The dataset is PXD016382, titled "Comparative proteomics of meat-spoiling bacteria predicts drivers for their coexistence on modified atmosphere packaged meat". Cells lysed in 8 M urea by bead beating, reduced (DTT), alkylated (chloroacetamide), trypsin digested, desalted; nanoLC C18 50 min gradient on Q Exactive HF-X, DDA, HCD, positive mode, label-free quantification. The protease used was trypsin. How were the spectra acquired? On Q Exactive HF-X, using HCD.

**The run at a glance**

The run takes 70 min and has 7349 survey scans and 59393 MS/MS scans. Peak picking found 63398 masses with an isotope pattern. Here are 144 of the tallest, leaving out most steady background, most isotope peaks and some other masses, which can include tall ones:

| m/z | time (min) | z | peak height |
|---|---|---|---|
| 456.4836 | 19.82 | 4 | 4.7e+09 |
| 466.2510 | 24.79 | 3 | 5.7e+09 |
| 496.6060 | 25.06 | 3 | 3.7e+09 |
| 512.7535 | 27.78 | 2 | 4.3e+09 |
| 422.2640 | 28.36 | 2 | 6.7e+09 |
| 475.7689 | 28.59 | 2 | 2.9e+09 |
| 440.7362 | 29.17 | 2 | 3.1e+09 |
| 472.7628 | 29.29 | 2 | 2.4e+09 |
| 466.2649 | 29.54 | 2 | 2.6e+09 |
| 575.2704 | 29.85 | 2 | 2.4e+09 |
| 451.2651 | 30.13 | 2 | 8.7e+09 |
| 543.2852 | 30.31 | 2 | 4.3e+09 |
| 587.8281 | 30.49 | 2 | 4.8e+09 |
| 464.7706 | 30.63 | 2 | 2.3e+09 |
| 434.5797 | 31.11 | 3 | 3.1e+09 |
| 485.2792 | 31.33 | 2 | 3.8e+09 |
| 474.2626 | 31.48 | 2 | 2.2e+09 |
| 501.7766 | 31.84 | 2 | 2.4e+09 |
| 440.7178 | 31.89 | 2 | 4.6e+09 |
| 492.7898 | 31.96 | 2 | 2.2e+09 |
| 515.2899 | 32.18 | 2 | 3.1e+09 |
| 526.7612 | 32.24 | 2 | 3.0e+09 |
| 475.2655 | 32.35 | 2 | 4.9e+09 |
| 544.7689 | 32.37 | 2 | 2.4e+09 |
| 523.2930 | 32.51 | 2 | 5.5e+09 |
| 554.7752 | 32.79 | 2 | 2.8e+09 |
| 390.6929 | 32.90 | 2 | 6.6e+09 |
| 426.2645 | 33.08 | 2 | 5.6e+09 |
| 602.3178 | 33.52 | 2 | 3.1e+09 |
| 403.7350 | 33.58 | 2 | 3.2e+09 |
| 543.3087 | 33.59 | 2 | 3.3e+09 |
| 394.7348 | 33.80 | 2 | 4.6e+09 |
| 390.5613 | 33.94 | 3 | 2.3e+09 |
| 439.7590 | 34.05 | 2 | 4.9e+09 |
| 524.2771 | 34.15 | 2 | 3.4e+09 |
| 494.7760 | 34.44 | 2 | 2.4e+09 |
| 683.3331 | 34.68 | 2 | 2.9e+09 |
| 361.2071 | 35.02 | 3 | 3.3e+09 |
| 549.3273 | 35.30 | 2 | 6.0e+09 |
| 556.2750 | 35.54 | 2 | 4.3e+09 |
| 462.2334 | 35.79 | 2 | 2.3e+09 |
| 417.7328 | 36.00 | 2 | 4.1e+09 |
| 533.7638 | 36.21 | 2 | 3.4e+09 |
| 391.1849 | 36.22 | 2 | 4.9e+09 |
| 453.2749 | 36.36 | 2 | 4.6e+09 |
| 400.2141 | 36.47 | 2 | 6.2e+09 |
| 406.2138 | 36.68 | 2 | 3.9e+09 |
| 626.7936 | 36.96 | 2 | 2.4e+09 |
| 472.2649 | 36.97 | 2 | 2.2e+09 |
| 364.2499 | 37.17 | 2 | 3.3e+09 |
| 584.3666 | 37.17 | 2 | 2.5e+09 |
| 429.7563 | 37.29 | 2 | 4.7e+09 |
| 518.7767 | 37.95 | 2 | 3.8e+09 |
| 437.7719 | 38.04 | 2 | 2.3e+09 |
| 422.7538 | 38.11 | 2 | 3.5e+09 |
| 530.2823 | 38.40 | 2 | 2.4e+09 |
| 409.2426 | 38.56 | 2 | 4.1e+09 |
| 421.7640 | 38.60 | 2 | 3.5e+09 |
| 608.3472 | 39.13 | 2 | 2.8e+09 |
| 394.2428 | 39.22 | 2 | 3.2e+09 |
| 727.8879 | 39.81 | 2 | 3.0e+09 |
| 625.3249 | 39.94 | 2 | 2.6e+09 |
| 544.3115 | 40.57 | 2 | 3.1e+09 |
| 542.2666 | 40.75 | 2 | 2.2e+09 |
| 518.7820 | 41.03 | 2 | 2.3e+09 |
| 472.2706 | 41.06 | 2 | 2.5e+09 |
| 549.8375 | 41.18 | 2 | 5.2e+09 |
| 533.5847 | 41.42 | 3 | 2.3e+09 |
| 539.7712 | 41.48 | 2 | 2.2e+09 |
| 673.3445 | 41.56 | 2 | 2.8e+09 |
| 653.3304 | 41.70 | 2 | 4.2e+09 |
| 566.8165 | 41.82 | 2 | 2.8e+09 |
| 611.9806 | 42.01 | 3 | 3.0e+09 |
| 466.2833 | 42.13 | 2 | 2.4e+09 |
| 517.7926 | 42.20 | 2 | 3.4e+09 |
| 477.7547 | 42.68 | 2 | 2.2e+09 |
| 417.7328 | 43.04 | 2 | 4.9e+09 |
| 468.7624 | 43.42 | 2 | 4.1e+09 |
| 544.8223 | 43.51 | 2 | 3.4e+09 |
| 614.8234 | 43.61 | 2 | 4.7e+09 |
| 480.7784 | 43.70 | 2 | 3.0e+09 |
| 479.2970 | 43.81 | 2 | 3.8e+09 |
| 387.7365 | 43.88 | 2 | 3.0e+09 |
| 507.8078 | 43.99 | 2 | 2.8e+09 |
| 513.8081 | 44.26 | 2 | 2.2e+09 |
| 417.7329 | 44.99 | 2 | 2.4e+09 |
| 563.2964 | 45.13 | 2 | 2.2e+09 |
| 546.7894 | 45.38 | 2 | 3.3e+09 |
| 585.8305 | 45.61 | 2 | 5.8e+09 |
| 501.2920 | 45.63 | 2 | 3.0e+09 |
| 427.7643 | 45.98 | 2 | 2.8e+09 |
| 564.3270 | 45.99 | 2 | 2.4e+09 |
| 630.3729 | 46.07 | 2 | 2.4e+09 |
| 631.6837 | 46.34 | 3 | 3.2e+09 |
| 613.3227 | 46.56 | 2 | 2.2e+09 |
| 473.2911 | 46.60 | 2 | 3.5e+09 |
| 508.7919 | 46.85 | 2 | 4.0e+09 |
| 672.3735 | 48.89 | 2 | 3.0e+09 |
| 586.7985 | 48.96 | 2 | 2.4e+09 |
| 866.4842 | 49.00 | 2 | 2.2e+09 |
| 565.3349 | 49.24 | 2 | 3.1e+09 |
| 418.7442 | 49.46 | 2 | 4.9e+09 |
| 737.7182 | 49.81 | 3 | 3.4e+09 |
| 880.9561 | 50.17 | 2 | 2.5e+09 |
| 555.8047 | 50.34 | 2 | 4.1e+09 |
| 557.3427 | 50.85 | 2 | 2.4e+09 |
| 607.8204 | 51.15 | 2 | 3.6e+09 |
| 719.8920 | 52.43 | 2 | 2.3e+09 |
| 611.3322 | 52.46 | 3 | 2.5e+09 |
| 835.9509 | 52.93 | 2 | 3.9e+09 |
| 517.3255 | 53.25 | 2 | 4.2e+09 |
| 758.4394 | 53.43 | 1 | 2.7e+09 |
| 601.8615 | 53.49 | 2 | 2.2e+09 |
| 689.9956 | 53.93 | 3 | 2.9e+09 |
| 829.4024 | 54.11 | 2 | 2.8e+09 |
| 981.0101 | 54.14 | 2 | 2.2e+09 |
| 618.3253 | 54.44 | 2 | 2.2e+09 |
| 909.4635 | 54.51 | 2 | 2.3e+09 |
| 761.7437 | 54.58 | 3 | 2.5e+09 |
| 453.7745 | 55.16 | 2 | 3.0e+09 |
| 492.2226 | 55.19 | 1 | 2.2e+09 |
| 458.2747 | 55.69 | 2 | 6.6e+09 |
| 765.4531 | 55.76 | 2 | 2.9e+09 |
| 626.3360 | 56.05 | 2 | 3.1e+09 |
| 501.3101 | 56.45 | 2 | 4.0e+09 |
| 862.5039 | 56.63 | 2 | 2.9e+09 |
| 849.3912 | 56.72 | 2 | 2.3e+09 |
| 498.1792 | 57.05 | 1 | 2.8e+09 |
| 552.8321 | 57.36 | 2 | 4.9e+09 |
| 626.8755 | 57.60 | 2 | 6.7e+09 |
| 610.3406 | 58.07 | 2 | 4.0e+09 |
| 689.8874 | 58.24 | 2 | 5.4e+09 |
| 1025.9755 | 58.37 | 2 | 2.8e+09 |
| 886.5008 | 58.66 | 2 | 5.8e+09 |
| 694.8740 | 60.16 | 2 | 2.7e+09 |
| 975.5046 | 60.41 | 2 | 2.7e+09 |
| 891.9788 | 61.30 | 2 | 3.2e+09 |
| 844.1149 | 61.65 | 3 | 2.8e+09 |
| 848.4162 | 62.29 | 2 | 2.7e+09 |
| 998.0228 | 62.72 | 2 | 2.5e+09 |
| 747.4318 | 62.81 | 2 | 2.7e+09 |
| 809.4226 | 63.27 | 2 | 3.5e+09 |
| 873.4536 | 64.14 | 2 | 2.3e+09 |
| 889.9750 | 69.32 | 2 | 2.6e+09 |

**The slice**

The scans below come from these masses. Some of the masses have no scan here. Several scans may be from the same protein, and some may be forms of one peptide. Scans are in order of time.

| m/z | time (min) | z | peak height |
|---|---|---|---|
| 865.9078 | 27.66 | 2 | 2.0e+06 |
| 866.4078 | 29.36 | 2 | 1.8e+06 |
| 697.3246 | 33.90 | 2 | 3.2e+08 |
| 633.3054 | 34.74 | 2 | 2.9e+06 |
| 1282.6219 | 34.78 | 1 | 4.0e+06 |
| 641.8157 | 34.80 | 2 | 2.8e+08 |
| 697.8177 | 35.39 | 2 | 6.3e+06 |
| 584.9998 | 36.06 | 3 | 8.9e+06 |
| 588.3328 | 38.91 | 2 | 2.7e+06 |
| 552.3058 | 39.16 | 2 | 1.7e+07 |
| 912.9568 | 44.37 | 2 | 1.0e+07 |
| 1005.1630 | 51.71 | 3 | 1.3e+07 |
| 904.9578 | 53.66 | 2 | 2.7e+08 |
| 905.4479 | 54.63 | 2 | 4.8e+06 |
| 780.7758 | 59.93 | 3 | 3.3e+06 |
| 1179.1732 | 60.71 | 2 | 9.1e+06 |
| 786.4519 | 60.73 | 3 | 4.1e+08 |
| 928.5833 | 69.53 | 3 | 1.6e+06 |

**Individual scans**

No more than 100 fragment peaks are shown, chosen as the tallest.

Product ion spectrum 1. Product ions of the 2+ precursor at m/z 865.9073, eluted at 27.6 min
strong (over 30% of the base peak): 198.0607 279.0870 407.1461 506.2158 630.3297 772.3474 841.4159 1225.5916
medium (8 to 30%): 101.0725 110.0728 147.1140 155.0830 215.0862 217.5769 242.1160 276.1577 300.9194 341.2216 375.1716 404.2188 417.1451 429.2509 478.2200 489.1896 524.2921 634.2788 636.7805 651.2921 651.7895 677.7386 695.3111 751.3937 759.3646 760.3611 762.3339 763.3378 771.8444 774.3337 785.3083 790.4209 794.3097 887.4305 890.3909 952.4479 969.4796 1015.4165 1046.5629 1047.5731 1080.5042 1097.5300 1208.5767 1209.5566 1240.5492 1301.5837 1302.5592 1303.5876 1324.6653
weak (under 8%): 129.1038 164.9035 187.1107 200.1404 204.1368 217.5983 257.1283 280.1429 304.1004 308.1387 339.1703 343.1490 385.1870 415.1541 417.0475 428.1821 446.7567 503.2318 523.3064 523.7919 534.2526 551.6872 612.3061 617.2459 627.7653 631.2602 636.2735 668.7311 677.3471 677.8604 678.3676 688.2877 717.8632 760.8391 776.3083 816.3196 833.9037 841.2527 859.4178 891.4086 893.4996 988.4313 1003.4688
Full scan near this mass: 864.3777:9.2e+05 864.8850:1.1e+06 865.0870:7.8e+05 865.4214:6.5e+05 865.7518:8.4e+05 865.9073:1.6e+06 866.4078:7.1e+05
Rank 1: M[Oxidation]MQVQQQPNPEQEK (prob. 0.60); MM[Oxidation]QVQQQPNPEQEK (prob. 0.40)
The fragments leave the site open.
Matched peaks (top candidate): 841.4159 -> y7; 407.1461 -> b3; 279.0870 -> b2; 506.2158 -> b4; 1225.5916 -> y10; 1208.5767 -> y10-17; 952.4479 -> y8-17; 890.3909 -> b7; 478.2200 -> a4; 1080.5042 -> y9-17; 1324.6653 -> y11; 1097.5300 -> y9; 762.3339 -> b6; 634.2788 -> b5; 695.3111 -> int PNPEQE; 101.0725 -> imm. Q; 276.1577 -> y2; 969.4796 -> y8; 147.1140 -> y1; 404.2188 -> y3; 489.1896 -> b4-17; 215.0862 -> b2-64; 833.9037 -> p-64^2+; 129.1038 -> y1-18; 343.1490 -> b3-64; 617.2459 -> b5-17; 612.3061 -> y5-18; 385.1870 -> int QQQ; 717.8632 -> y12-18^2+

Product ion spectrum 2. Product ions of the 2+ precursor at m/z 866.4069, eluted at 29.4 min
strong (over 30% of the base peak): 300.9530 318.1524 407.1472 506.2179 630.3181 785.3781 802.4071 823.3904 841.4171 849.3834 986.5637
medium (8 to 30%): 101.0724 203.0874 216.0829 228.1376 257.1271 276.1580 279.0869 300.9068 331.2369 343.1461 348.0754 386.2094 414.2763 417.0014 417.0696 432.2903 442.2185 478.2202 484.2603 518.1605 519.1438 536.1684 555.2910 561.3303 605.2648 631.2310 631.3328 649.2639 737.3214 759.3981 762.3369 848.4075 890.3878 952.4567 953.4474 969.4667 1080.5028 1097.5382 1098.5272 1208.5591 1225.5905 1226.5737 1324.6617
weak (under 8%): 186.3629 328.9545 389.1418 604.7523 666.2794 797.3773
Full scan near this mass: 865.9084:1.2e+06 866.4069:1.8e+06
Rank 1: M[Oxidation]MQVQQQPNPEQEK picked at isotope +1 (prob. 0.55); MM[Oxidation]QVQQQPNPEQEK picked at isotope +1 (prob. 0.40)
The fragments leave the site open.
Matched peaks (top candidate): 841.4171 -> y7; 407.1472 -> b3; 630.3181 -> y5; 506.2179 -> b4; 279.0869 -> b2; 952.4567 -> y8-17; 101.0724 -> imm. Q; 1208.5591 -> y10-17; 1324.6617 -> y11; 1225.5905 -> y10; 890.3878 -> b7; 1080.5028 -> y9-17; 478.2202 -> a4; 1097.5382 -> y9; 276.1580 -> y2; 343.1461 -> b3-64; 442.2185 -> b4-64; 484.2603 -> int QVQQ; 969.4667 -> y8; 762.3369 -> b6; 386.2094 -> y3-18; 389.1418 -> b3-18

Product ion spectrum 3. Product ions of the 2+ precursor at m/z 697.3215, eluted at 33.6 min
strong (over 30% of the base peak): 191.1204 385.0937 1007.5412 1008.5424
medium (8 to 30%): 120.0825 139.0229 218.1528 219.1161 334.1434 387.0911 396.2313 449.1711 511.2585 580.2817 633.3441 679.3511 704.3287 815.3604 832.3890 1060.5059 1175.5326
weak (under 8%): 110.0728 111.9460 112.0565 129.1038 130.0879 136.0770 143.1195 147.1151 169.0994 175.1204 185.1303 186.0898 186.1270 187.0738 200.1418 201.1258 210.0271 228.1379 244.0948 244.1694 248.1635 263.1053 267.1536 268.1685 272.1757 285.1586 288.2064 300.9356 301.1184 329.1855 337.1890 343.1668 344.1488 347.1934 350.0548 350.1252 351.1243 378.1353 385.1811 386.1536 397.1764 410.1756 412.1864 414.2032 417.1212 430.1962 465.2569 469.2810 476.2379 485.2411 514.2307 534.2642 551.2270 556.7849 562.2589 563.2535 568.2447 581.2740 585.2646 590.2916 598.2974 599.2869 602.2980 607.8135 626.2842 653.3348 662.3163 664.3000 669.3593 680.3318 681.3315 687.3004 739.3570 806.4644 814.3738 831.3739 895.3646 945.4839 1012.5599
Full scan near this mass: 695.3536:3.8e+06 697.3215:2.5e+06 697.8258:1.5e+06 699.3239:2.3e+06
Rank 1: AFDDIQNNEEAK (prob. 0.99)
Matched peaks: 191.1204 -> a2; 120.0825 -> imm. F; 832.3890 -> y7; 1175.5326 -> y10; 219.1161 -> b2; 704.3287 -> y6; 449.1711 -> b4; 815.3604 -> y7-17; 1060.5059 -> y9; 218.1528 -> y2; 334.1434 -> b3; 147.1151 -> y1; 945.4839 -> y8; 378.1353 -> int FDD; 129.1038 -> y1-18; 590.2916 -> y5; 534.2642 -> a5; 562.2589 -> b5; 476.2379 -> y4; 201.1258 -> y2-17; 344.1488 -> int DDI; 329.1855 -> y3-18; 347.1934 -> y3; 814.3738 -> y7-18; 130.0879 -> y1-17; 687.3004 -> y6-17; 200.1418 -> y2-18

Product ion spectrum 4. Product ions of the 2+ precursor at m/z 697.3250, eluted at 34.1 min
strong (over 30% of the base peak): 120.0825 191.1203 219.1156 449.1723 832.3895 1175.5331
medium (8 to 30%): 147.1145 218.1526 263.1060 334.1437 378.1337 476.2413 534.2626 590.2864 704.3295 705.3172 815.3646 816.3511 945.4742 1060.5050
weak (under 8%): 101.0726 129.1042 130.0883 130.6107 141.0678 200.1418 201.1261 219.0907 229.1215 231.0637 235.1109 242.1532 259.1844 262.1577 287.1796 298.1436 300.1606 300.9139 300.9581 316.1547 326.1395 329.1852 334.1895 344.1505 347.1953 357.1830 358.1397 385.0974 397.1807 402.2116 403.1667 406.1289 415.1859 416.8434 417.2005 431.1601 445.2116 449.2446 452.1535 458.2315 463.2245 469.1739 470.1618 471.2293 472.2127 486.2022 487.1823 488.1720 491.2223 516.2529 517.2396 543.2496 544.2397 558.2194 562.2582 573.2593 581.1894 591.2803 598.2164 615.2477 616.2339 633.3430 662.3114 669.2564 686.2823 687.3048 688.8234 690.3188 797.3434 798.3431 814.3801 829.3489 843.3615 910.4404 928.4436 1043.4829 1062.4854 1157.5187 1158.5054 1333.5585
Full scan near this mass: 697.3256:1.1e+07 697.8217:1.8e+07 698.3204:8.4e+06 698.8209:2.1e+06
The same precursor as scan 3 and at about the same time. The peaks in common include scan 3's y3, y4, y5, y6, y7, y8, y9 and y10.
Rank 1: AFDDIQNNEEAK (prob. 0.99)
Matched peaks: 191.1203 -> a2; 120.0825 -> imm. F; 219.1156 -> b2; 449.1723 -> b4; 832.3895 -> y7; 1175.5331 -> y10; 815.3646 -> y7-17; 704.3295 -> y6; 334.1437 -> b3; 1060.5050 -> y9; 945.4742 -> y8; 590.2864 -> y5; 378.1337 -> int FDD; 534.2626 -> a5; 218.1526 -> y2; 263.1060 -> int FD; 147.1145 -> y1; 476.2413 -> y4; 347.1953 -> y3; 562.2582 -> b5; 1158.5054 -> y10-17; 814.3801 -> y7-18; 344.1505 -> int DDI; 329.1852 -> y3-18; 201.1261 -> y2-17; 129.1042 -> y1-18; 687.3048 -> y6-17; 130.0883 -> y1-17; 231.0637 -> int DD; 431.1601 -> b4-18; 242.1532 -> int IQ; 458.2315 -> y4-18; 1157.5187 -> y10-18; 491.2223 -> int FDDI; 1043.4829 -> y9-17; 573.2593 -> y5-17; 200.1418 -> y2-18; 235.1109 -> int FD-28; 229.1215 -> int DI; 487.1823 -> int NNEE; 690.3188 -> b6; 472.2127 -> int DDIQ; 486.2022 -> int QNNE; 928.4436 -> y8-17; 357.1830 -> int DIQ; 101.0726 -> imm. Q; 358.1397 -> int NNE; 471.2293 -> int DIQN

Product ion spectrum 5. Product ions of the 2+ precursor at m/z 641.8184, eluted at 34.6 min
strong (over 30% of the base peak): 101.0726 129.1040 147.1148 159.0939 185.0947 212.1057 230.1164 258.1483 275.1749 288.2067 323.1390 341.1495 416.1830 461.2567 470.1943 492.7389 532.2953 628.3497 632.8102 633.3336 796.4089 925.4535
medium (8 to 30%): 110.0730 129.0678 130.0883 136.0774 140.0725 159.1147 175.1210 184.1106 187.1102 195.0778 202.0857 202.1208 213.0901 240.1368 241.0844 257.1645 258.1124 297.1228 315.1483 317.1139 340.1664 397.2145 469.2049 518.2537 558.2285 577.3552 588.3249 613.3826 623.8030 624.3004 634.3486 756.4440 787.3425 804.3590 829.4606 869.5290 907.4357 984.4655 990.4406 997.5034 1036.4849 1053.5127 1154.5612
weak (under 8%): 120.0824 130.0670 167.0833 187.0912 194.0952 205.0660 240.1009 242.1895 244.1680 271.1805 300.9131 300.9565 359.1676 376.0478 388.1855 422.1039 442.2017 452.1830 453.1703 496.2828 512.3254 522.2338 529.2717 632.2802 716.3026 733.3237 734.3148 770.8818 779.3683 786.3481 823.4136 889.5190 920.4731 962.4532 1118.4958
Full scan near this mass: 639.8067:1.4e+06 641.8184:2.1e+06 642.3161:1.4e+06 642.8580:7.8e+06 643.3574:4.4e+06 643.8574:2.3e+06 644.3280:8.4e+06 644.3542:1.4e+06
Rank 1: QTQEYTAWQK (prob. 0.99)
Matched peaks: 632.8102 -> p-18^2+; 796.4089 -> y6; 230.1164 -> b2; 101.0726 -> a1; 925.4535 -> y7; 147.1148 -> y1; 461.2567 -> y3; 129.1040 -> y1-18; 532.2953 -> y4; 258.1483 -> y2-17; 275.1749 -> y2; 470.1943 -> b4-17; 341.1495 -> b3-17; 159.0939 -> imm. W; 212.1057 -> b2-18; 1053.5127 -> y8; 258.1124 -> int QE; 130.0883 -> y1-17; 257.1645 -> y2-18; 804.3590 -> b7-18; 1036.4849 -> y8-17; 213.0901 -> b2-17; 315.1483 -> int WQ; 518.2537 -> y8-18^2+; 990.4406 -> b8-18; 202.1208 -> a2; 136.0774 -> imm. Y; 907.4357 -> y7-18; 340.1664 -> b3-18; 469.2049 -> b4-18; 1154.5612 -> y9; 632.2802 -> b5-18; 1118.4958 -> b9-18; 733.3237 -> b6-18; 240.1009 -> int QE-18; 734.3148 -> b6-17

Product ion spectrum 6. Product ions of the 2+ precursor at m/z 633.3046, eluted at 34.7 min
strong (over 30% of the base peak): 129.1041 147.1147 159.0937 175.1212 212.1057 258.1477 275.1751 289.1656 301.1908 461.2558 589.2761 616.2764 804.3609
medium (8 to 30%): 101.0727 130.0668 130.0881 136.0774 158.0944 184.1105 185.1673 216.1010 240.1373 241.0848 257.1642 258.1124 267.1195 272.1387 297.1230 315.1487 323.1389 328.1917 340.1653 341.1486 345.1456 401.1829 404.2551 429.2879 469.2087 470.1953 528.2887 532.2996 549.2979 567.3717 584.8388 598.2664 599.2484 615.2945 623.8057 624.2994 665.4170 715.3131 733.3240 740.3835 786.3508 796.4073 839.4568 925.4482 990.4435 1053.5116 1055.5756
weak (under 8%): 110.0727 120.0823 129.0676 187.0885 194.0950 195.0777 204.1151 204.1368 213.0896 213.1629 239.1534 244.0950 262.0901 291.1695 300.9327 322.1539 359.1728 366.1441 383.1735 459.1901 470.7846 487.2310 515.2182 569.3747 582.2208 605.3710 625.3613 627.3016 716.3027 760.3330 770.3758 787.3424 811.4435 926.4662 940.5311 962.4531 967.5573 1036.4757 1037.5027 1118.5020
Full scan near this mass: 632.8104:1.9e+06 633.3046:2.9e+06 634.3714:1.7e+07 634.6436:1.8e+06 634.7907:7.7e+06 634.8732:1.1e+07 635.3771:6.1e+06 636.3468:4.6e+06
Against scan 5, this peptide measures about 17.03 Da lighter. Recurring here: that scan's y1, y2, y3, y4, y6, y7 and y8. Shifted by that mass: that scan's b2 to 213.0896.
Rank 1: [Gln->pyro-Glu]-QTQEYTAWQK (prob. 0.99)
Matched peaks: 159.0937 -> imm. W; 147.1147 -> y1; 461.2558 -> y3; 275.1751 -> y2; 258.1477 -> y2-17; 129.1041 -> y1-18; 101.0727 -> imm. Q; 323.1389 -> b3-18; 624.2994 -> p-18^2+; 130.0881 -> y1-17; 257.1642 -> y2-18; 796.4073 -> y6; 532.2996 -> y4; 470.1953 -> b4; 341.1486 -> b3; 925.4482 -> y7; 136.0774 -> imm. Y; 1053.5116 -> y8; 787.3424 -> b7-18; 359.1728 -> int TAW; 716.3027 -> b6-18; 213.0896 -> b2; 195.0777 -> b2-18; 1036.4757 -> y8-17

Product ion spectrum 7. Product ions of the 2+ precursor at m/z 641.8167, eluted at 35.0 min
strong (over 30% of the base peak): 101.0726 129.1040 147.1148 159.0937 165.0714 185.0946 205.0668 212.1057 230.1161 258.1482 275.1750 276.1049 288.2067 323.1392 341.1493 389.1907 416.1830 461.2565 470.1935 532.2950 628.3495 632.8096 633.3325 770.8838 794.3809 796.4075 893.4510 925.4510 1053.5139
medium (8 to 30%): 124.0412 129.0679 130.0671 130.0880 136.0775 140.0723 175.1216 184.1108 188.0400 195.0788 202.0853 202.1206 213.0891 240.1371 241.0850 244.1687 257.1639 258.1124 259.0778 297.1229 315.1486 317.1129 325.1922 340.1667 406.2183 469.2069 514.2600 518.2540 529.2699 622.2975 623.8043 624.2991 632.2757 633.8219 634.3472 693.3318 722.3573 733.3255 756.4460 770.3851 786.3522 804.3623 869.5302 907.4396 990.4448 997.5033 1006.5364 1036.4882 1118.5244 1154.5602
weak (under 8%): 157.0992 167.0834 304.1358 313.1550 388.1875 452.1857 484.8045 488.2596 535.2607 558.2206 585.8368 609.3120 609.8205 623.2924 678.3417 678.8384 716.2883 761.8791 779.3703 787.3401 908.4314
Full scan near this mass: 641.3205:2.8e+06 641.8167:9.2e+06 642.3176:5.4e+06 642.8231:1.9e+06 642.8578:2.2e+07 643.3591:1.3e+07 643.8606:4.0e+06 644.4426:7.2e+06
The same precursor as scan 5 and at about the same time. The peaks in common include that scan's y1, y2, y3, y4, y6, y7, y8 and y9.
Rank 1: QTQEYTAWQK (prob. 0.99)
Matched peaks: 632.8096 -> p-18^2+; 796.4075 -> y6; 101.0726 -> a1; 147.1148 -> y1; 925.4510 -> y7; 461.2565 -> y3; 275.1750 -> y2; 212.1057 -> b2-18; 532.2950 -> y4; 258.1482 -> y2-17; 129.1040 -> y1-18; 470.1935 -> b4-17; 341.1493 -> b3-17; 1053.5139 -> y8; 230.1161 -> b2; 159.0937 -> imm. W; 257.1639 -> y2-18; 804.3623 -> b7-18; 130.0880 -> y1-17; 258.1124 -> int QE; 1036.4882 -> y8-17; 518.2540 -> y8-18^2+; 213.0891 -> b2-17; 315.1486 -> int WQ; 202.1206 -> a2; 136.0775 -> imm. Y; 990.4448 -> b8-18; 907.4396 -> y7-18; 469.2069 -> b4-18; 632.2757 -> b5-18; 340.1667 -> b3-18; 1154.5602 -> y9; 733.3255 -> b6-18; 908.4314 -> y7-17

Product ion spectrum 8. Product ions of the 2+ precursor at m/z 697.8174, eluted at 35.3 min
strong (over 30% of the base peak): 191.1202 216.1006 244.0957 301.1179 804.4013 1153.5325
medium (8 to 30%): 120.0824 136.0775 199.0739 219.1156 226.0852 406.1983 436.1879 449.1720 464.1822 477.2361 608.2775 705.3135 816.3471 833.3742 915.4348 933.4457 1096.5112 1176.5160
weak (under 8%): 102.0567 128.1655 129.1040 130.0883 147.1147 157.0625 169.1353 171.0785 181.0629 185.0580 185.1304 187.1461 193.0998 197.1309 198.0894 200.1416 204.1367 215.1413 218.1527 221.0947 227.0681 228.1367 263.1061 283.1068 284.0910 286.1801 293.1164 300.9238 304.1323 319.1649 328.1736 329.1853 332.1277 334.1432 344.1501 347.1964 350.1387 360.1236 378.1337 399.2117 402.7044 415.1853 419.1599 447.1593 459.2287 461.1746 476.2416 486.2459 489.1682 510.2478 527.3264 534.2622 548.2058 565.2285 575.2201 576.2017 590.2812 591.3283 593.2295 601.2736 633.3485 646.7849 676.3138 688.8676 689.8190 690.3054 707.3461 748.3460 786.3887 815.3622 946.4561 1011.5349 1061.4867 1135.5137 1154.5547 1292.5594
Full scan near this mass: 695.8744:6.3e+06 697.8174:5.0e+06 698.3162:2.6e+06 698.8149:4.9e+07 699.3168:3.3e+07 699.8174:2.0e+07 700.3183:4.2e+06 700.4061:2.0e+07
Relative to scan 4, this peptide measures about 0.98 Da heavier. Recurring here: scan 4's b2, b3, b4, y1, y2, y3, y4 and y5. Moved by the same mass: that scan's y6 to 705.3135, y7 to 833.3742, y8 to 946.4561, y9 to 1061.4867, y10 to 1176.5160.
Rank 1: AFDDIQN[Deamidated]NEEAK (prob. 0.95)
Matched peaks: 191.1202 -> a2; 120.0824 -> imm. F; 1176.5160 -> y10; 833.3742 -> y7; 219.1156 -> b2; 449.1720 -> b4; 705.3135 -> y6; 816.3471 -> y7-17; 1061.4867 -> y9; 334.1432 -> b3; 102.0567 -> imm. E; 946.4561 -> y8; 590.2812 -> y5; 378.1337 -> int FDD; 218.1527 -> y2; 147.1147 -> y1; 129.1040 -> y1-18; 815.3622 -> y7-18; 347.1964 -> y3; 344.1501 -> int DDI; 476.2416 -> y4; 329.1853 -> y3-18; 130.0883 -> y1-17; 200.1416 -> y2-18

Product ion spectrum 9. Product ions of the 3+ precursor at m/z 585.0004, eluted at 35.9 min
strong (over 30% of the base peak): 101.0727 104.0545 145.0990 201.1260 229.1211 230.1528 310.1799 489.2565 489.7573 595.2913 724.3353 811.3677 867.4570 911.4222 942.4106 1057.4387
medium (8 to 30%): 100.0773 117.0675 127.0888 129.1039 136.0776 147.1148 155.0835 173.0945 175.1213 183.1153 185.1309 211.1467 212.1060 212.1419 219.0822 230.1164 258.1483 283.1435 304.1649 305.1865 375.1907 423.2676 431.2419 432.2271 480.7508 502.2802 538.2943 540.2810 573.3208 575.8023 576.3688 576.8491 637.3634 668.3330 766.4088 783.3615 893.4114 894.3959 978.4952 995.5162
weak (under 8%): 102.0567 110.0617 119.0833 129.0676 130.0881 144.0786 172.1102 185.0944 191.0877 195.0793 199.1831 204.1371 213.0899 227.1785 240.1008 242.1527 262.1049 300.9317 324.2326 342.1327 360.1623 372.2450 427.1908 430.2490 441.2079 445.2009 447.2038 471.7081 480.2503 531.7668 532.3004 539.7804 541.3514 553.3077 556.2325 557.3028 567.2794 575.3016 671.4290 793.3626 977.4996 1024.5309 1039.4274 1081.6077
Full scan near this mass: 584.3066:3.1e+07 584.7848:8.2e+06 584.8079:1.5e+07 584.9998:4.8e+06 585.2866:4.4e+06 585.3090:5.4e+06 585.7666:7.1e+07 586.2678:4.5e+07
Rank 1: none found

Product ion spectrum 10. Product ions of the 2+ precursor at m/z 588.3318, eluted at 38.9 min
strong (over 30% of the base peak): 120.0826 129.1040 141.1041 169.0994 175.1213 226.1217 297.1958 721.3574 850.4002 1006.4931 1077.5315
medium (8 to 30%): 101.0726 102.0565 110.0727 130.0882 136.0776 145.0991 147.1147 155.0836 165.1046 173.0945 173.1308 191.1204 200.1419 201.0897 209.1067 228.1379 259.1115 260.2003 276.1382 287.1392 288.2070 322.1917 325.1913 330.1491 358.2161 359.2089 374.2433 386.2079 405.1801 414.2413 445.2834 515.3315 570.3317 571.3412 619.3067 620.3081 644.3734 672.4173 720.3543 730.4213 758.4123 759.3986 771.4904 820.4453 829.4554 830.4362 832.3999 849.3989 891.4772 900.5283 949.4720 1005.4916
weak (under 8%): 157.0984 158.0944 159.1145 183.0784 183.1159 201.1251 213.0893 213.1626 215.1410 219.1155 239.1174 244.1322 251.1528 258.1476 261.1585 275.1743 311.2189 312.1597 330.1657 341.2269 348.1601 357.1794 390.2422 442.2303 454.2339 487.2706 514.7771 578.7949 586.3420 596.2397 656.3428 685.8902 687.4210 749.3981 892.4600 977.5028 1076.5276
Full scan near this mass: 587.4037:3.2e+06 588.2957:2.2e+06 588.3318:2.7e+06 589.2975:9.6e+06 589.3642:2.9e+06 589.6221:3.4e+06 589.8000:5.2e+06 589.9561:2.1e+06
Rank 1: FQEVQVAVQK (prob. 0.90)
Matched peaks: 120.0826 -> imm. F; 129.1040 -> y1-18; 147.1147 -> y1; 900.5283 -> y8; 276.1382 -> b2; 259.1115 -> b2-17; 405.1801 -> b3; 130.0882 -> y1-17; 102.0565 -> imm. E; 672.4173 -> y6; 101.0726 -> imm. Q; 445.2834 -> y4; 771.4904 -> y7; 374.2433 -> y3; 275.1743 -> y2; 258.1476 -> y2-17

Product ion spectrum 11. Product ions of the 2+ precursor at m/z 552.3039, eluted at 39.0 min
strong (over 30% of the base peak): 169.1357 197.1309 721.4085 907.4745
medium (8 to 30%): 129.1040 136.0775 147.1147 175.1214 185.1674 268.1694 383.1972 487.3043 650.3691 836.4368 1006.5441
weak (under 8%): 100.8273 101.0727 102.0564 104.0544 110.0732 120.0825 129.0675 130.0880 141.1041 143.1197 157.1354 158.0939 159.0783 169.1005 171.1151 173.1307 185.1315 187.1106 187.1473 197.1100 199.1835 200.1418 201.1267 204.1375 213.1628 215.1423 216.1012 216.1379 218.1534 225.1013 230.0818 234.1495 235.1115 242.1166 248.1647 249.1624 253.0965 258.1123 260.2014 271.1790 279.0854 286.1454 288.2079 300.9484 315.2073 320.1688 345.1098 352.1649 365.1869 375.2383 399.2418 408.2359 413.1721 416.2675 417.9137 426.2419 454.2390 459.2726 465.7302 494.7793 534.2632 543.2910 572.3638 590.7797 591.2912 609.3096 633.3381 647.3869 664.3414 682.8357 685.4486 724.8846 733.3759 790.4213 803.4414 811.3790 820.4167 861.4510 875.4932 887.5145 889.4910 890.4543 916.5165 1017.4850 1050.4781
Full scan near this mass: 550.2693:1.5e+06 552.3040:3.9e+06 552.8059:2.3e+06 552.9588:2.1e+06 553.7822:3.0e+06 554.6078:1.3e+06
Rank 1: PVADAYAQLR (prob. 0.99)
Matched peaks: 169.1357 -> a2; 907.4745 -> y8; 197.1309 -> b2; 721.4085 -> y6; 836.4368 -> y7; 1006.5441 -> y9; 650.3691 -> y5; 136.0775 -> imm. Y; 175.1214 -> y1; 268.1694 -> b3; 487.3043 -> y4; 383.1972 -> b4; 171.1151 -> int VA; 288.2079 -> y2; 143.1197 -> int VA-28; 454.2390 -> y8^2+; 416.2675 -> y3; 101.0727 -> imm. Q; 890.4543 -> y8-17; 158.0939 -> y1-17; 258.1123 -> int ADA; 399.2418 -> y3-17; 365.1869 -> b4-18; 235.1115 -> int AY; 286.1454 -> int VAD; 271.1790 -> y2-17; 633.3381 -> y5-17

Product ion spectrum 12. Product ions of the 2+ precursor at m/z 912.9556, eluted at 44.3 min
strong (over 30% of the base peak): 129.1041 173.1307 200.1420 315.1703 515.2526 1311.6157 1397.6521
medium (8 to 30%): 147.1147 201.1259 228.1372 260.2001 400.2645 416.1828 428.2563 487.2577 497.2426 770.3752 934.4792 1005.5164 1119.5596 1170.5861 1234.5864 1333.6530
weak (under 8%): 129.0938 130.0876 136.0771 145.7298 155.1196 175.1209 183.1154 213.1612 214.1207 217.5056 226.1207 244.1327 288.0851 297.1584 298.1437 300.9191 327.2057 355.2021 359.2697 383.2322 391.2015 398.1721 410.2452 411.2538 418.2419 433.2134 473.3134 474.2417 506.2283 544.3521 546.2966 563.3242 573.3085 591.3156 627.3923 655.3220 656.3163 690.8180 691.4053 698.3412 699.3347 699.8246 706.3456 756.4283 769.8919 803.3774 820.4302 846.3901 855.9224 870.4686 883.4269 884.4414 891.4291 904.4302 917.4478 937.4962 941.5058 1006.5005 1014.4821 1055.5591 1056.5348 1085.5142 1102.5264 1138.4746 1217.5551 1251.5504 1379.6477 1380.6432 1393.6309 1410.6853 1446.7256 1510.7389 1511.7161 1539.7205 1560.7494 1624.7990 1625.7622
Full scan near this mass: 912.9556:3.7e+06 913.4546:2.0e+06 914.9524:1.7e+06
Rank 1: TVNIYDNANEM[Oxidation]ANVLK (prob. 0.99)
Matched peaks: 315.1703 -> b3; 200.1420 -> int NI-28; 1397.6521 -> y12; 173.1307 -> a2; 129.1041 -> y1-18; 201.1259 -> b2; 1234.5864 -> y11; 228.1372 -> int NI; 428.2563 -> b4; 1333.6530 -> y12-64; 260.2001 -> y2; 934.4792 -> y8; 1119.5596 -> y10; 147.1147 -> y1; 1170.5861 -> y11-64; 1005.5164 -> y9; 544.3521 -> y5; 473.3134 -> y4; 136.0771 -> imm. Y; 1055.5591 -> y10-64; 1510.7389 -> y13; 820.4302 -> y7; 359.2697 -> y3; 391.2015 -> int NIY; 214.1207 -> int VN; 699.3347 -> y12^2+; 1380.6432 -> y12-18 isotope; 183.1154 -> b2-18; 130.0876 -> y1-17; 506.2283 -> int NIYD; 410.2452 -> b4-18; 1217.5551 -> y11-17; 1379.6477 -> y12-18; 327.2057 -> int VNI; 706.3456 -> b6; 573.3085 -> b5-18; 891.4291 -> b8; 591.3156 -> b5; 563.3242 -> a5; 297.1584 -> b3-18; 1102.5264 -> y10-17; 627.3923 -> y6-64; 298.1437 -> b3-17; 690.8180 -> y12-17^2+; 213.1612 -> int VL; 917.4478 -> y8-17

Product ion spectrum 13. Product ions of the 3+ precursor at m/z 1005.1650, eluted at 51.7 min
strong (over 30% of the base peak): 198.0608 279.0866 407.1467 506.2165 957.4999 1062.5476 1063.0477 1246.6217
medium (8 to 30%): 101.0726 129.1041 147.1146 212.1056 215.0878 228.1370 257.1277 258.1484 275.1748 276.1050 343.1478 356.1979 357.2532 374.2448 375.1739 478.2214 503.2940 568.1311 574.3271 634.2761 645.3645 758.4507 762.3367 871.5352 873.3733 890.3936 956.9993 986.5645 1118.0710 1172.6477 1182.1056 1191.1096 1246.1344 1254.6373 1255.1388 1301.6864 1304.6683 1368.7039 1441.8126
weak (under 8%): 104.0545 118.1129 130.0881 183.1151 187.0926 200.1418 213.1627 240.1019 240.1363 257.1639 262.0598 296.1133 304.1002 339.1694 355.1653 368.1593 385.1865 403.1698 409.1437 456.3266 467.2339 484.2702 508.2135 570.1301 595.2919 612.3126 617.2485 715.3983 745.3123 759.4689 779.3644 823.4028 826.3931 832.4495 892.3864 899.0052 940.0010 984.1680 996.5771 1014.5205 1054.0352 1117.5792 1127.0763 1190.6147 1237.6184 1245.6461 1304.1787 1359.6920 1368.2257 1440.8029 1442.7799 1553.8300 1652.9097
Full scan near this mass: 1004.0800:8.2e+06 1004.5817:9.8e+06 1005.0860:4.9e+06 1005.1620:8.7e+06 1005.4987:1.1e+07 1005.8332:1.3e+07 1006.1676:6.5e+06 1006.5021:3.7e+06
Rank 1: MM[Oxidation]QVQQQPNPEQEKEWDIIAAEVQK (prob. 0.70); M[Oxidation]MQVQQQPNPEQEKEWDIIAAEVQK (prob. 0.25)
The fragments leave the site open.
Matched peaks (top candidate): 1063.0477 -> y18^2+ isotope; 1062.5476 -> y18^2+; 407.1467 -> b3; 279.0866 -> b2; 506.2165 -> b4; 957.4999 -> y16^2+ isotope; 645.3645 -> y6; 956.9993 -> y16^2+; 1118.0710 -> y19-17^2+; 1255.1388 -> y21^2+ isotope; 478.2214 -> a4; 1246.1344 -> y21-17^2+; 374.2448 -> y3; 890.3936 -> b7; 574.3271 -> y5; 758.4507 -> y7; 762.3367 -> b6; 275.1748 -> y2; 634.2761 -> b5; 871.5352 -> y8; 101.0726 -> imm. Q; 986.5645 -> y9; 503.2940 -> y4; 343.1478 -> b3-64; 258.1484 -> y2-17; 1191.1096 -> y20^2+ isotope; 1172.6477 -> y10; 257.1277 -> int QQ; 356.1979 -> int QVQ; 147.1146 -> y1; 129.1041 -> y1-18; 1254.6373 -> y21^2+; 228.1370 -> int QV; 375.1739 -> int M[Oxidation]QV; 1301.6864 -> y11; 276.1050 -> int M[Oxidation]Q; 215.0878 -> b2-64; 873.3733 -> b7-17; 212.1056 -> int PN; 200.1418 -> int QV-28; 1117.5792 -> y19-18^2+; 385.1865 -> int QQQ; 1304.1787 -> y22^2+; 257.1639 -> y2-18; 104.0545 -> imm. M; 745.3123 -> b6-17; 1190.6147 -> y20^2+; 1054.0352 -> y18-17^2+; 1359.6920 -> y23-17^2+; 617.2485 -> b5-17; 715.3983 -> y12^2+; 826.3931 -> b7-64; 355.1653 -> int PEQ; 130.0881 -> y1-17

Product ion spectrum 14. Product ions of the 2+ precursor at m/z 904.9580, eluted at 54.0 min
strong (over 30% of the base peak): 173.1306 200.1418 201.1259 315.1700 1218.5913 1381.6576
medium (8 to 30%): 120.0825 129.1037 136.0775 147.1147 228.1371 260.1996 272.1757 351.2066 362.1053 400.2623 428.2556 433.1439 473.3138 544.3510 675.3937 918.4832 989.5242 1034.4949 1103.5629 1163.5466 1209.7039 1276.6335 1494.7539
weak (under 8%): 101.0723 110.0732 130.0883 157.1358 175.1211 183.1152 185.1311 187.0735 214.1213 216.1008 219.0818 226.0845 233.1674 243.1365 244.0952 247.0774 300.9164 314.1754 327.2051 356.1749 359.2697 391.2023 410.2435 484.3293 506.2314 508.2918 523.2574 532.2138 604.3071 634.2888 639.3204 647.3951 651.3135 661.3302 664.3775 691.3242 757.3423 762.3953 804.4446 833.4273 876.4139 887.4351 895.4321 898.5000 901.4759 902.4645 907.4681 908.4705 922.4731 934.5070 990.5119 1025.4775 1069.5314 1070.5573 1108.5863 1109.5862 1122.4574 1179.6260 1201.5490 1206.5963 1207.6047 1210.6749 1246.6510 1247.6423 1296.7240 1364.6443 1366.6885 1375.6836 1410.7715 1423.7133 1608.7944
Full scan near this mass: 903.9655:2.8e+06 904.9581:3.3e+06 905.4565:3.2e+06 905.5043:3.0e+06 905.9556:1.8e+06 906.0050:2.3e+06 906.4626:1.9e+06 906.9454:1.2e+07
Compared with scan 12, this peptide measures about 16.00 Da lighter. The peaks in common include scan 12's b2, b3, b4, y1, y2, y3, y4 and y5. Shifted by that mass: that scan's y7 to 804.4446, y8 to 918.4832, y9 to 989.5242, y10 to 1103.5629, y11 to 1218.5913.
Rank 1: TVNIYDNANEMANVLK (prob. 0.99)
Matched peaks: 315.1700 -> b3; 1381.6576 -> y12; 200.1418 -> int NI-28; 173.1306 -> a2; 1218.5913 -> y11; 201.1259 -> b2; 228.1371 -> int NI; 428.2556 -> b4; 918.4832 -> y8; 147.1147 -> y1; 1103.5629 -> y10; 400.2623 -> a4; 260.1996 -> y2; 989.5242 -> y9; 544.3510 -> y5; 473.3138 -> y4; 675.3937 -> y6; 136.0775 -> imm. Y; 1494.7539 -> y13; 129.1037 -> y1-18; 804.4446 -> y7; 1608.7944 -> y14; 216.1008 -> int NE-28; 130.0883 -> y1-17; 183.1152 -> b2-18; 391.2023 -> int NIY; 214.1213 -> int VN; 359.2697 -> y3; 226.0845 -> int NE-18; 506.2314 -> int NIYD; 410.2435 -> b4-18; 327.2051 -> int VNI; 244.0952 -> int NE

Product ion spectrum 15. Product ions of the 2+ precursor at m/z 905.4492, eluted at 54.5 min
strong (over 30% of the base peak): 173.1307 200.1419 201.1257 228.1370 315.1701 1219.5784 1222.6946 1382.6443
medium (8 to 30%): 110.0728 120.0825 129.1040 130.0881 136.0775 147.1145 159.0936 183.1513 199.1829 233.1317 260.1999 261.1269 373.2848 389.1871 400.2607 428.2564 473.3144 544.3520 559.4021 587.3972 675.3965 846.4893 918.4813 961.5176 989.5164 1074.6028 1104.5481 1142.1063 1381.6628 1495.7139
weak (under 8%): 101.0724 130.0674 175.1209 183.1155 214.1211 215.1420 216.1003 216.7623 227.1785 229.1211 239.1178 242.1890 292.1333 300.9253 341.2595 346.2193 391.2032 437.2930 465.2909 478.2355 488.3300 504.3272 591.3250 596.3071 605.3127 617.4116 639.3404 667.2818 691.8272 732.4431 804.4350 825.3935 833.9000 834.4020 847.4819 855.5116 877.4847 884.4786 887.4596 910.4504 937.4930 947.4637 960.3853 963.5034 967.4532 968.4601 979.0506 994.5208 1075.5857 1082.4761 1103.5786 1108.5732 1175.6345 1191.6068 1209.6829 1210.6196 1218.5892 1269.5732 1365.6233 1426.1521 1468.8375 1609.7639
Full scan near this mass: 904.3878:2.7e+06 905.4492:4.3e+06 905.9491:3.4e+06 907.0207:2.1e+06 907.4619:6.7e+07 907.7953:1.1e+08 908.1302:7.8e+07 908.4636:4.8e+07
Compared with scan 14, the neutral mass is about 0.98 Da heavier. The peaks in common include that scan's y1, y2, y4, y5, y6, y7, y8 and y9. Shifted by that mass: that scan's y10 to 1104.5481, y11 to 1219.5784, y12 to 1382.6443, y13 to 1495.7139, y14 to 1609.7639.
Rank 1: TVNIYDN[Deamidated]ANEMANVLK (prob. 0.99)
Matched peaks: 315.1701 -> b3; 173.1307 -> a2; 200.1419 -> int NI-28; 1382.6443 -> y12; 201.1257 -> b2; 1219.5784 -> y11; 228.1370 -> int NI; 1104.5481 -> y10; 428.2564 -> b4; 260.1999 -> y2; 136.0775 -> imm. Y; 400.2607 -> a4; 147.1145 -> y1; 129.1040 -> y1-18; 918.4813 -> y8; 989.5164 -> y9; 473.3144 -> y4; 544.3520 -> y5; 675.3965 -> y6; 130.0881 -> y1-17; 1495.7139 -> y13; 183.1155 -> b2-18; 391.2032 -> int NIY; 214.1211 -> int VN; 804.4350 -> y7; 1609.7639 -> y14; 1365.6233 -> y12-17; 591.3250 -> b5; 242.1890 -> y2-18; 691.8272 -> y12^2+; 341.2595 -> y3-18

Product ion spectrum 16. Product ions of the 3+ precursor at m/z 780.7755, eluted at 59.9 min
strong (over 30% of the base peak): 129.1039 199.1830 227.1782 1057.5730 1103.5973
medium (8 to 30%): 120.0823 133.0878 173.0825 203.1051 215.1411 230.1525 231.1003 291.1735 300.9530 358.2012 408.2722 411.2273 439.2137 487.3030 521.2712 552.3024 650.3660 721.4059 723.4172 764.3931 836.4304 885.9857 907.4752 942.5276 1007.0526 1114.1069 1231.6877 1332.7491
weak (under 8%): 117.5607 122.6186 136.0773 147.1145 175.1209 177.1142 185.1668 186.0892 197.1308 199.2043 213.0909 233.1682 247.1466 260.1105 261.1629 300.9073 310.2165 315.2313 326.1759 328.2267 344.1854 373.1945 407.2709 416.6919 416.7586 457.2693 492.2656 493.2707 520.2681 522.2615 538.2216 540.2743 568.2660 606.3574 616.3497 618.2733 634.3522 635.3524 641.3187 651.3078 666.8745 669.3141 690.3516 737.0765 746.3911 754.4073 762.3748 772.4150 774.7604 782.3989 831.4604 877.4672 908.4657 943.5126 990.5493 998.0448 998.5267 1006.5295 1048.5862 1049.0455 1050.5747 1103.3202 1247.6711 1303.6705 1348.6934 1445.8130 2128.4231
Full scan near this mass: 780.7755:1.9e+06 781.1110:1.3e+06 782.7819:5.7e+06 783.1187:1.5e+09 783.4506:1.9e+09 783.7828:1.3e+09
Relative to scan 11, the neutral mass is about 1236.71 Da heavier. Shared peaks include that scan's y1, y4, y5, y6, y7, y8 and y9.
Rank 1: LLTELN[Ammonia-loss]DIITKPVADAYAQLR (prob. 0.75)
Matched peaks: 199.1830 -> a2; 1103.5973 -> y10; 1057.5730 -> y19^2+; 227.1782 -> b2; 942.5276 -> y17^2+; 230.1525 -> int TK; 552.3024 -> y10^2+; 721.4059 -> y6; 907.4752 -> y8; 1007.0526 -> y18^2+; 1332.7491 -> y12; 885.9857 -> y16^2+; 231.1003 -> int TE; 836.4304 -> y7; 723.4172 -> y13^2+; 203.1051 -> int TE-28; 650.3660 -> y5; 215.1411 -> int LT; 1231.6877 -> y11; 1114.1069 -> y20^2+; 764.3931 -> b7-18; 487.3030 -> y4; 666.8745 -> y12^2+; 175.1209 -> y1; 616.3497 -> y11^2+; 782.3989 -> b7; 1006.5295 -> y9; 136.0773 -> imm. Y; 344.1854 -> int LTE; 310.2165 -> b3-18; 328.2267 -> b3; 774.7604 -> p-18^3+; 1445.8130 -> y13; 326.1759 -> int LTE-18; 457.2693 -> b4; 197.1308 -> int PV; 754.4073 -> a7; 998.0448 -> y18-18^2+; 990.5493 -> b9-18; 877.4672 -> b8-18; 1049.0455 -> y19-17^2+; 213.0909 -> int TE-18; 998.5267 -> y18-17^2+

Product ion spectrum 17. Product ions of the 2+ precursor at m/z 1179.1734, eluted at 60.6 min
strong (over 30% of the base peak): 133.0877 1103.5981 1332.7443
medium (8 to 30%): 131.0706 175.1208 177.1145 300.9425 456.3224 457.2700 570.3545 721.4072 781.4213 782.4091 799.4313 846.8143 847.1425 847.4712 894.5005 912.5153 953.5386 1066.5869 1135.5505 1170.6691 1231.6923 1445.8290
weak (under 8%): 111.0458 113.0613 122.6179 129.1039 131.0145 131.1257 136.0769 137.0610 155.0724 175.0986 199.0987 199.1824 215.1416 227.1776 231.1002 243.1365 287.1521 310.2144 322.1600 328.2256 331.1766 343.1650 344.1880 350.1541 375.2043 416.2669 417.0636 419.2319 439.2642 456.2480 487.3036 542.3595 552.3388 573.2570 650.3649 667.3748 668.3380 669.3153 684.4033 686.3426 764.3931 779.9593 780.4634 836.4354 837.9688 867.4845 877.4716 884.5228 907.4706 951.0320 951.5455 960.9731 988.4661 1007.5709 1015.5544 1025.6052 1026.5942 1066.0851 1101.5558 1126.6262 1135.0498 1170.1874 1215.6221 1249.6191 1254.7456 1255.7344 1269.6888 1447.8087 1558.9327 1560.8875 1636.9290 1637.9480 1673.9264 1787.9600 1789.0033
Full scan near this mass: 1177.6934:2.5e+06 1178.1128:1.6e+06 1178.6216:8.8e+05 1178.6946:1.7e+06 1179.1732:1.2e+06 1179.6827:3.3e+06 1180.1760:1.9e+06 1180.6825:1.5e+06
Against scan 11, the neutral mass is about 1253.74 Da heavier. The peaks in common include that scan's y1, y3, y4, y5, y6, y7 and y8. Shifted by that mass: scan 11's b4 to 1636.9290 (b15 here).
Rank 1: LLTELNDIITKPVADAYAQLR (prob. 0.99)
Matched peaks: 1103.5981 -> y10; 1332.7443 -> y12; 721.4072 -> y6; 1445.8290 -> y13; 799.4313 -> b7; 1231.6923 -> y11; 912.5153 -> b8; 1170.6691 -> p-17^2+; 457.2700 -> b4; 894.5005 -> y16^2+; 1066.5869 -> y19^2+ isotope; 175.1208 -> y1; 782.4091 -> b7-17; 781.4213 -> b7-18; 570.3545 -> b5; 456.3224 -> int IITK; 1066.0851 -> y19^2+; 344.1880 -> int LTE; 1558.9327 -> y14; 439.2642 -> b4-18; 1025.6052 -> b9; 343.1650 -> int LND; 780.4634 -> y14^2+ isotope; 227.1776 -> b2; 907.4706 -> y8; 243.1365 -> int EL; 884.5228 -> a8; 487.3036 -> y4; 552.3388 -> b5-18; 1787.9600 -> y16; 416.2669 -> y3; 231.1002 -> int TE; 951.0320 -> y17^2+; 456.2480 -> int LNDI; 199.1824 -> a2; 836.4354 -> y7; 215.1416 -> int LT; 1673.9264 -> y15; 328.2256 -> b3; 1636.9290 -> b15; 310.2144 -> b3-18; 542.3595 -> a5; 684.4033 -> b6; 667.3748 -> b6-17; 779.9593 -> y14^2+; 650.3649 -> y5; 1254.7456 -> b11; 1015.5544 -> y18^2+; 136.0769 -> imm. Y

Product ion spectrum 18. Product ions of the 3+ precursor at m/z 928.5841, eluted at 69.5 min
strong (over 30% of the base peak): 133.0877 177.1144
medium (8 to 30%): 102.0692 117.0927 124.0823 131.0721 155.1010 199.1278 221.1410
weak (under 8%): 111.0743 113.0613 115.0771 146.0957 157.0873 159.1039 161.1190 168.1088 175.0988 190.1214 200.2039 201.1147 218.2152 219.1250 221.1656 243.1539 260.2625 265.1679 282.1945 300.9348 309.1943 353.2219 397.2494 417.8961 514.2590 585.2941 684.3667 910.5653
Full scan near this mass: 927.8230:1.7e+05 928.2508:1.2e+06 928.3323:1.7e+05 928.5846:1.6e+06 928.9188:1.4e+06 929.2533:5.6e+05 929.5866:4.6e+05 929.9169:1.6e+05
Rank 1: not identified

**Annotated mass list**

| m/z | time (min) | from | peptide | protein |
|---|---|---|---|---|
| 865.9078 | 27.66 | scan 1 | M[Oxidation]MQVQQQPNPEQEK (site uncertain) | UPF0342 protein C122C_1249 (A0A9Q3T082) |
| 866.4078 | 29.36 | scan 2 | M[Oxidation]MQVQQQPNPEQEK picked at isotope +1 (site uncertain) | UPF0342 protein C122C_1249 (A0A9Q3T082) |
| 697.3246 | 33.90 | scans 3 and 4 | AFDDIQNNEEAK | UPF0342 protein C122C_1249 (A0A9Q3T082) |
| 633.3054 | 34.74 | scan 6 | [Gln->pyro-Glu]-QTQEYTAWQK | UPF0342 protein C122C_1249 (A0A9Q3T082) |
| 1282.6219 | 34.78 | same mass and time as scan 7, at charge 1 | QTQEYTAWQK | UPF0342 protein C122C_1249 (A0A9Q3T082) |
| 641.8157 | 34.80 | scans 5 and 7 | QTQEYTAWQK | UPF0342 protein C122C_1249 (A0A9Q3T082) |
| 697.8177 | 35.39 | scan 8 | AFDDIQN[Deamidated]NEEAK | UPF0342 protein C122C_1249 (A0A9Q3T082) |
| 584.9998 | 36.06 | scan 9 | unknown | - |
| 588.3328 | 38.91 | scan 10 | FQEVQVAVQK | UPF0342 protein C122C_1249 (A0A9Q3T082) |
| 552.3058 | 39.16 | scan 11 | PVADAYAQLR | UPF0342 protein C122C_1249 (A0A9Q3T082) |
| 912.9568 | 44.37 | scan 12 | TVNIYDNANEM[Oxidation]ANVLK | UPF0342 protein C122C_1249 (A0A9Q3T082) |
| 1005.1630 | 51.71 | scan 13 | MM[Oxidation]QVQQQPNPEQEKEWDIIAAEVQK (site uncertain) | UPF0342 protein C122C_1249 (A0A9Q3T082) |
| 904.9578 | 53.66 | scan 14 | TVNIYDNANEMANVLK | UPF0342 protein C122C_1249 (A0A9Q3T082) |
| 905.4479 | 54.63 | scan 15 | TVNIYDN[Deamidated]ANEMANVLK | UPF0342 protein C122C_1249 (A0A9Q3T082) |
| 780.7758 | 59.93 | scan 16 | LLTELN[Ammonia-loss]DIITKPVADAYAQLR (uncertain) | UPF0342 protein C122C_1249 (A0A9Q3T082), if the peptide is right |
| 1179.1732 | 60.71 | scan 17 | LLTELNDIITKPVADAYAQLR | UPF0342 protein C122C_1249 (A0A9Q3T082) |
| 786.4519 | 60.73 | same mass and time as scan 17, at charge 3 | LLTELNDIITKPVADAYAQLR | UPF0342 protein C122C_1249 (A0A9Q3T082) |
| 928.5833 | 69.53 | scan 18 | unknown | - |

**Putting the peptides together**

- Scans 1, 2, 3, 4, 5, 6, 7, 8, 10, 11, 12, 13, 14, 15 and 17: 8 peptides of UPF0342 protein C122C_1249 (C122C_1249, A0A9Q3T082). These scans cover residues 2-39, 45-79 and 96-116 of its 117 residues. Scan 16 may belong here too.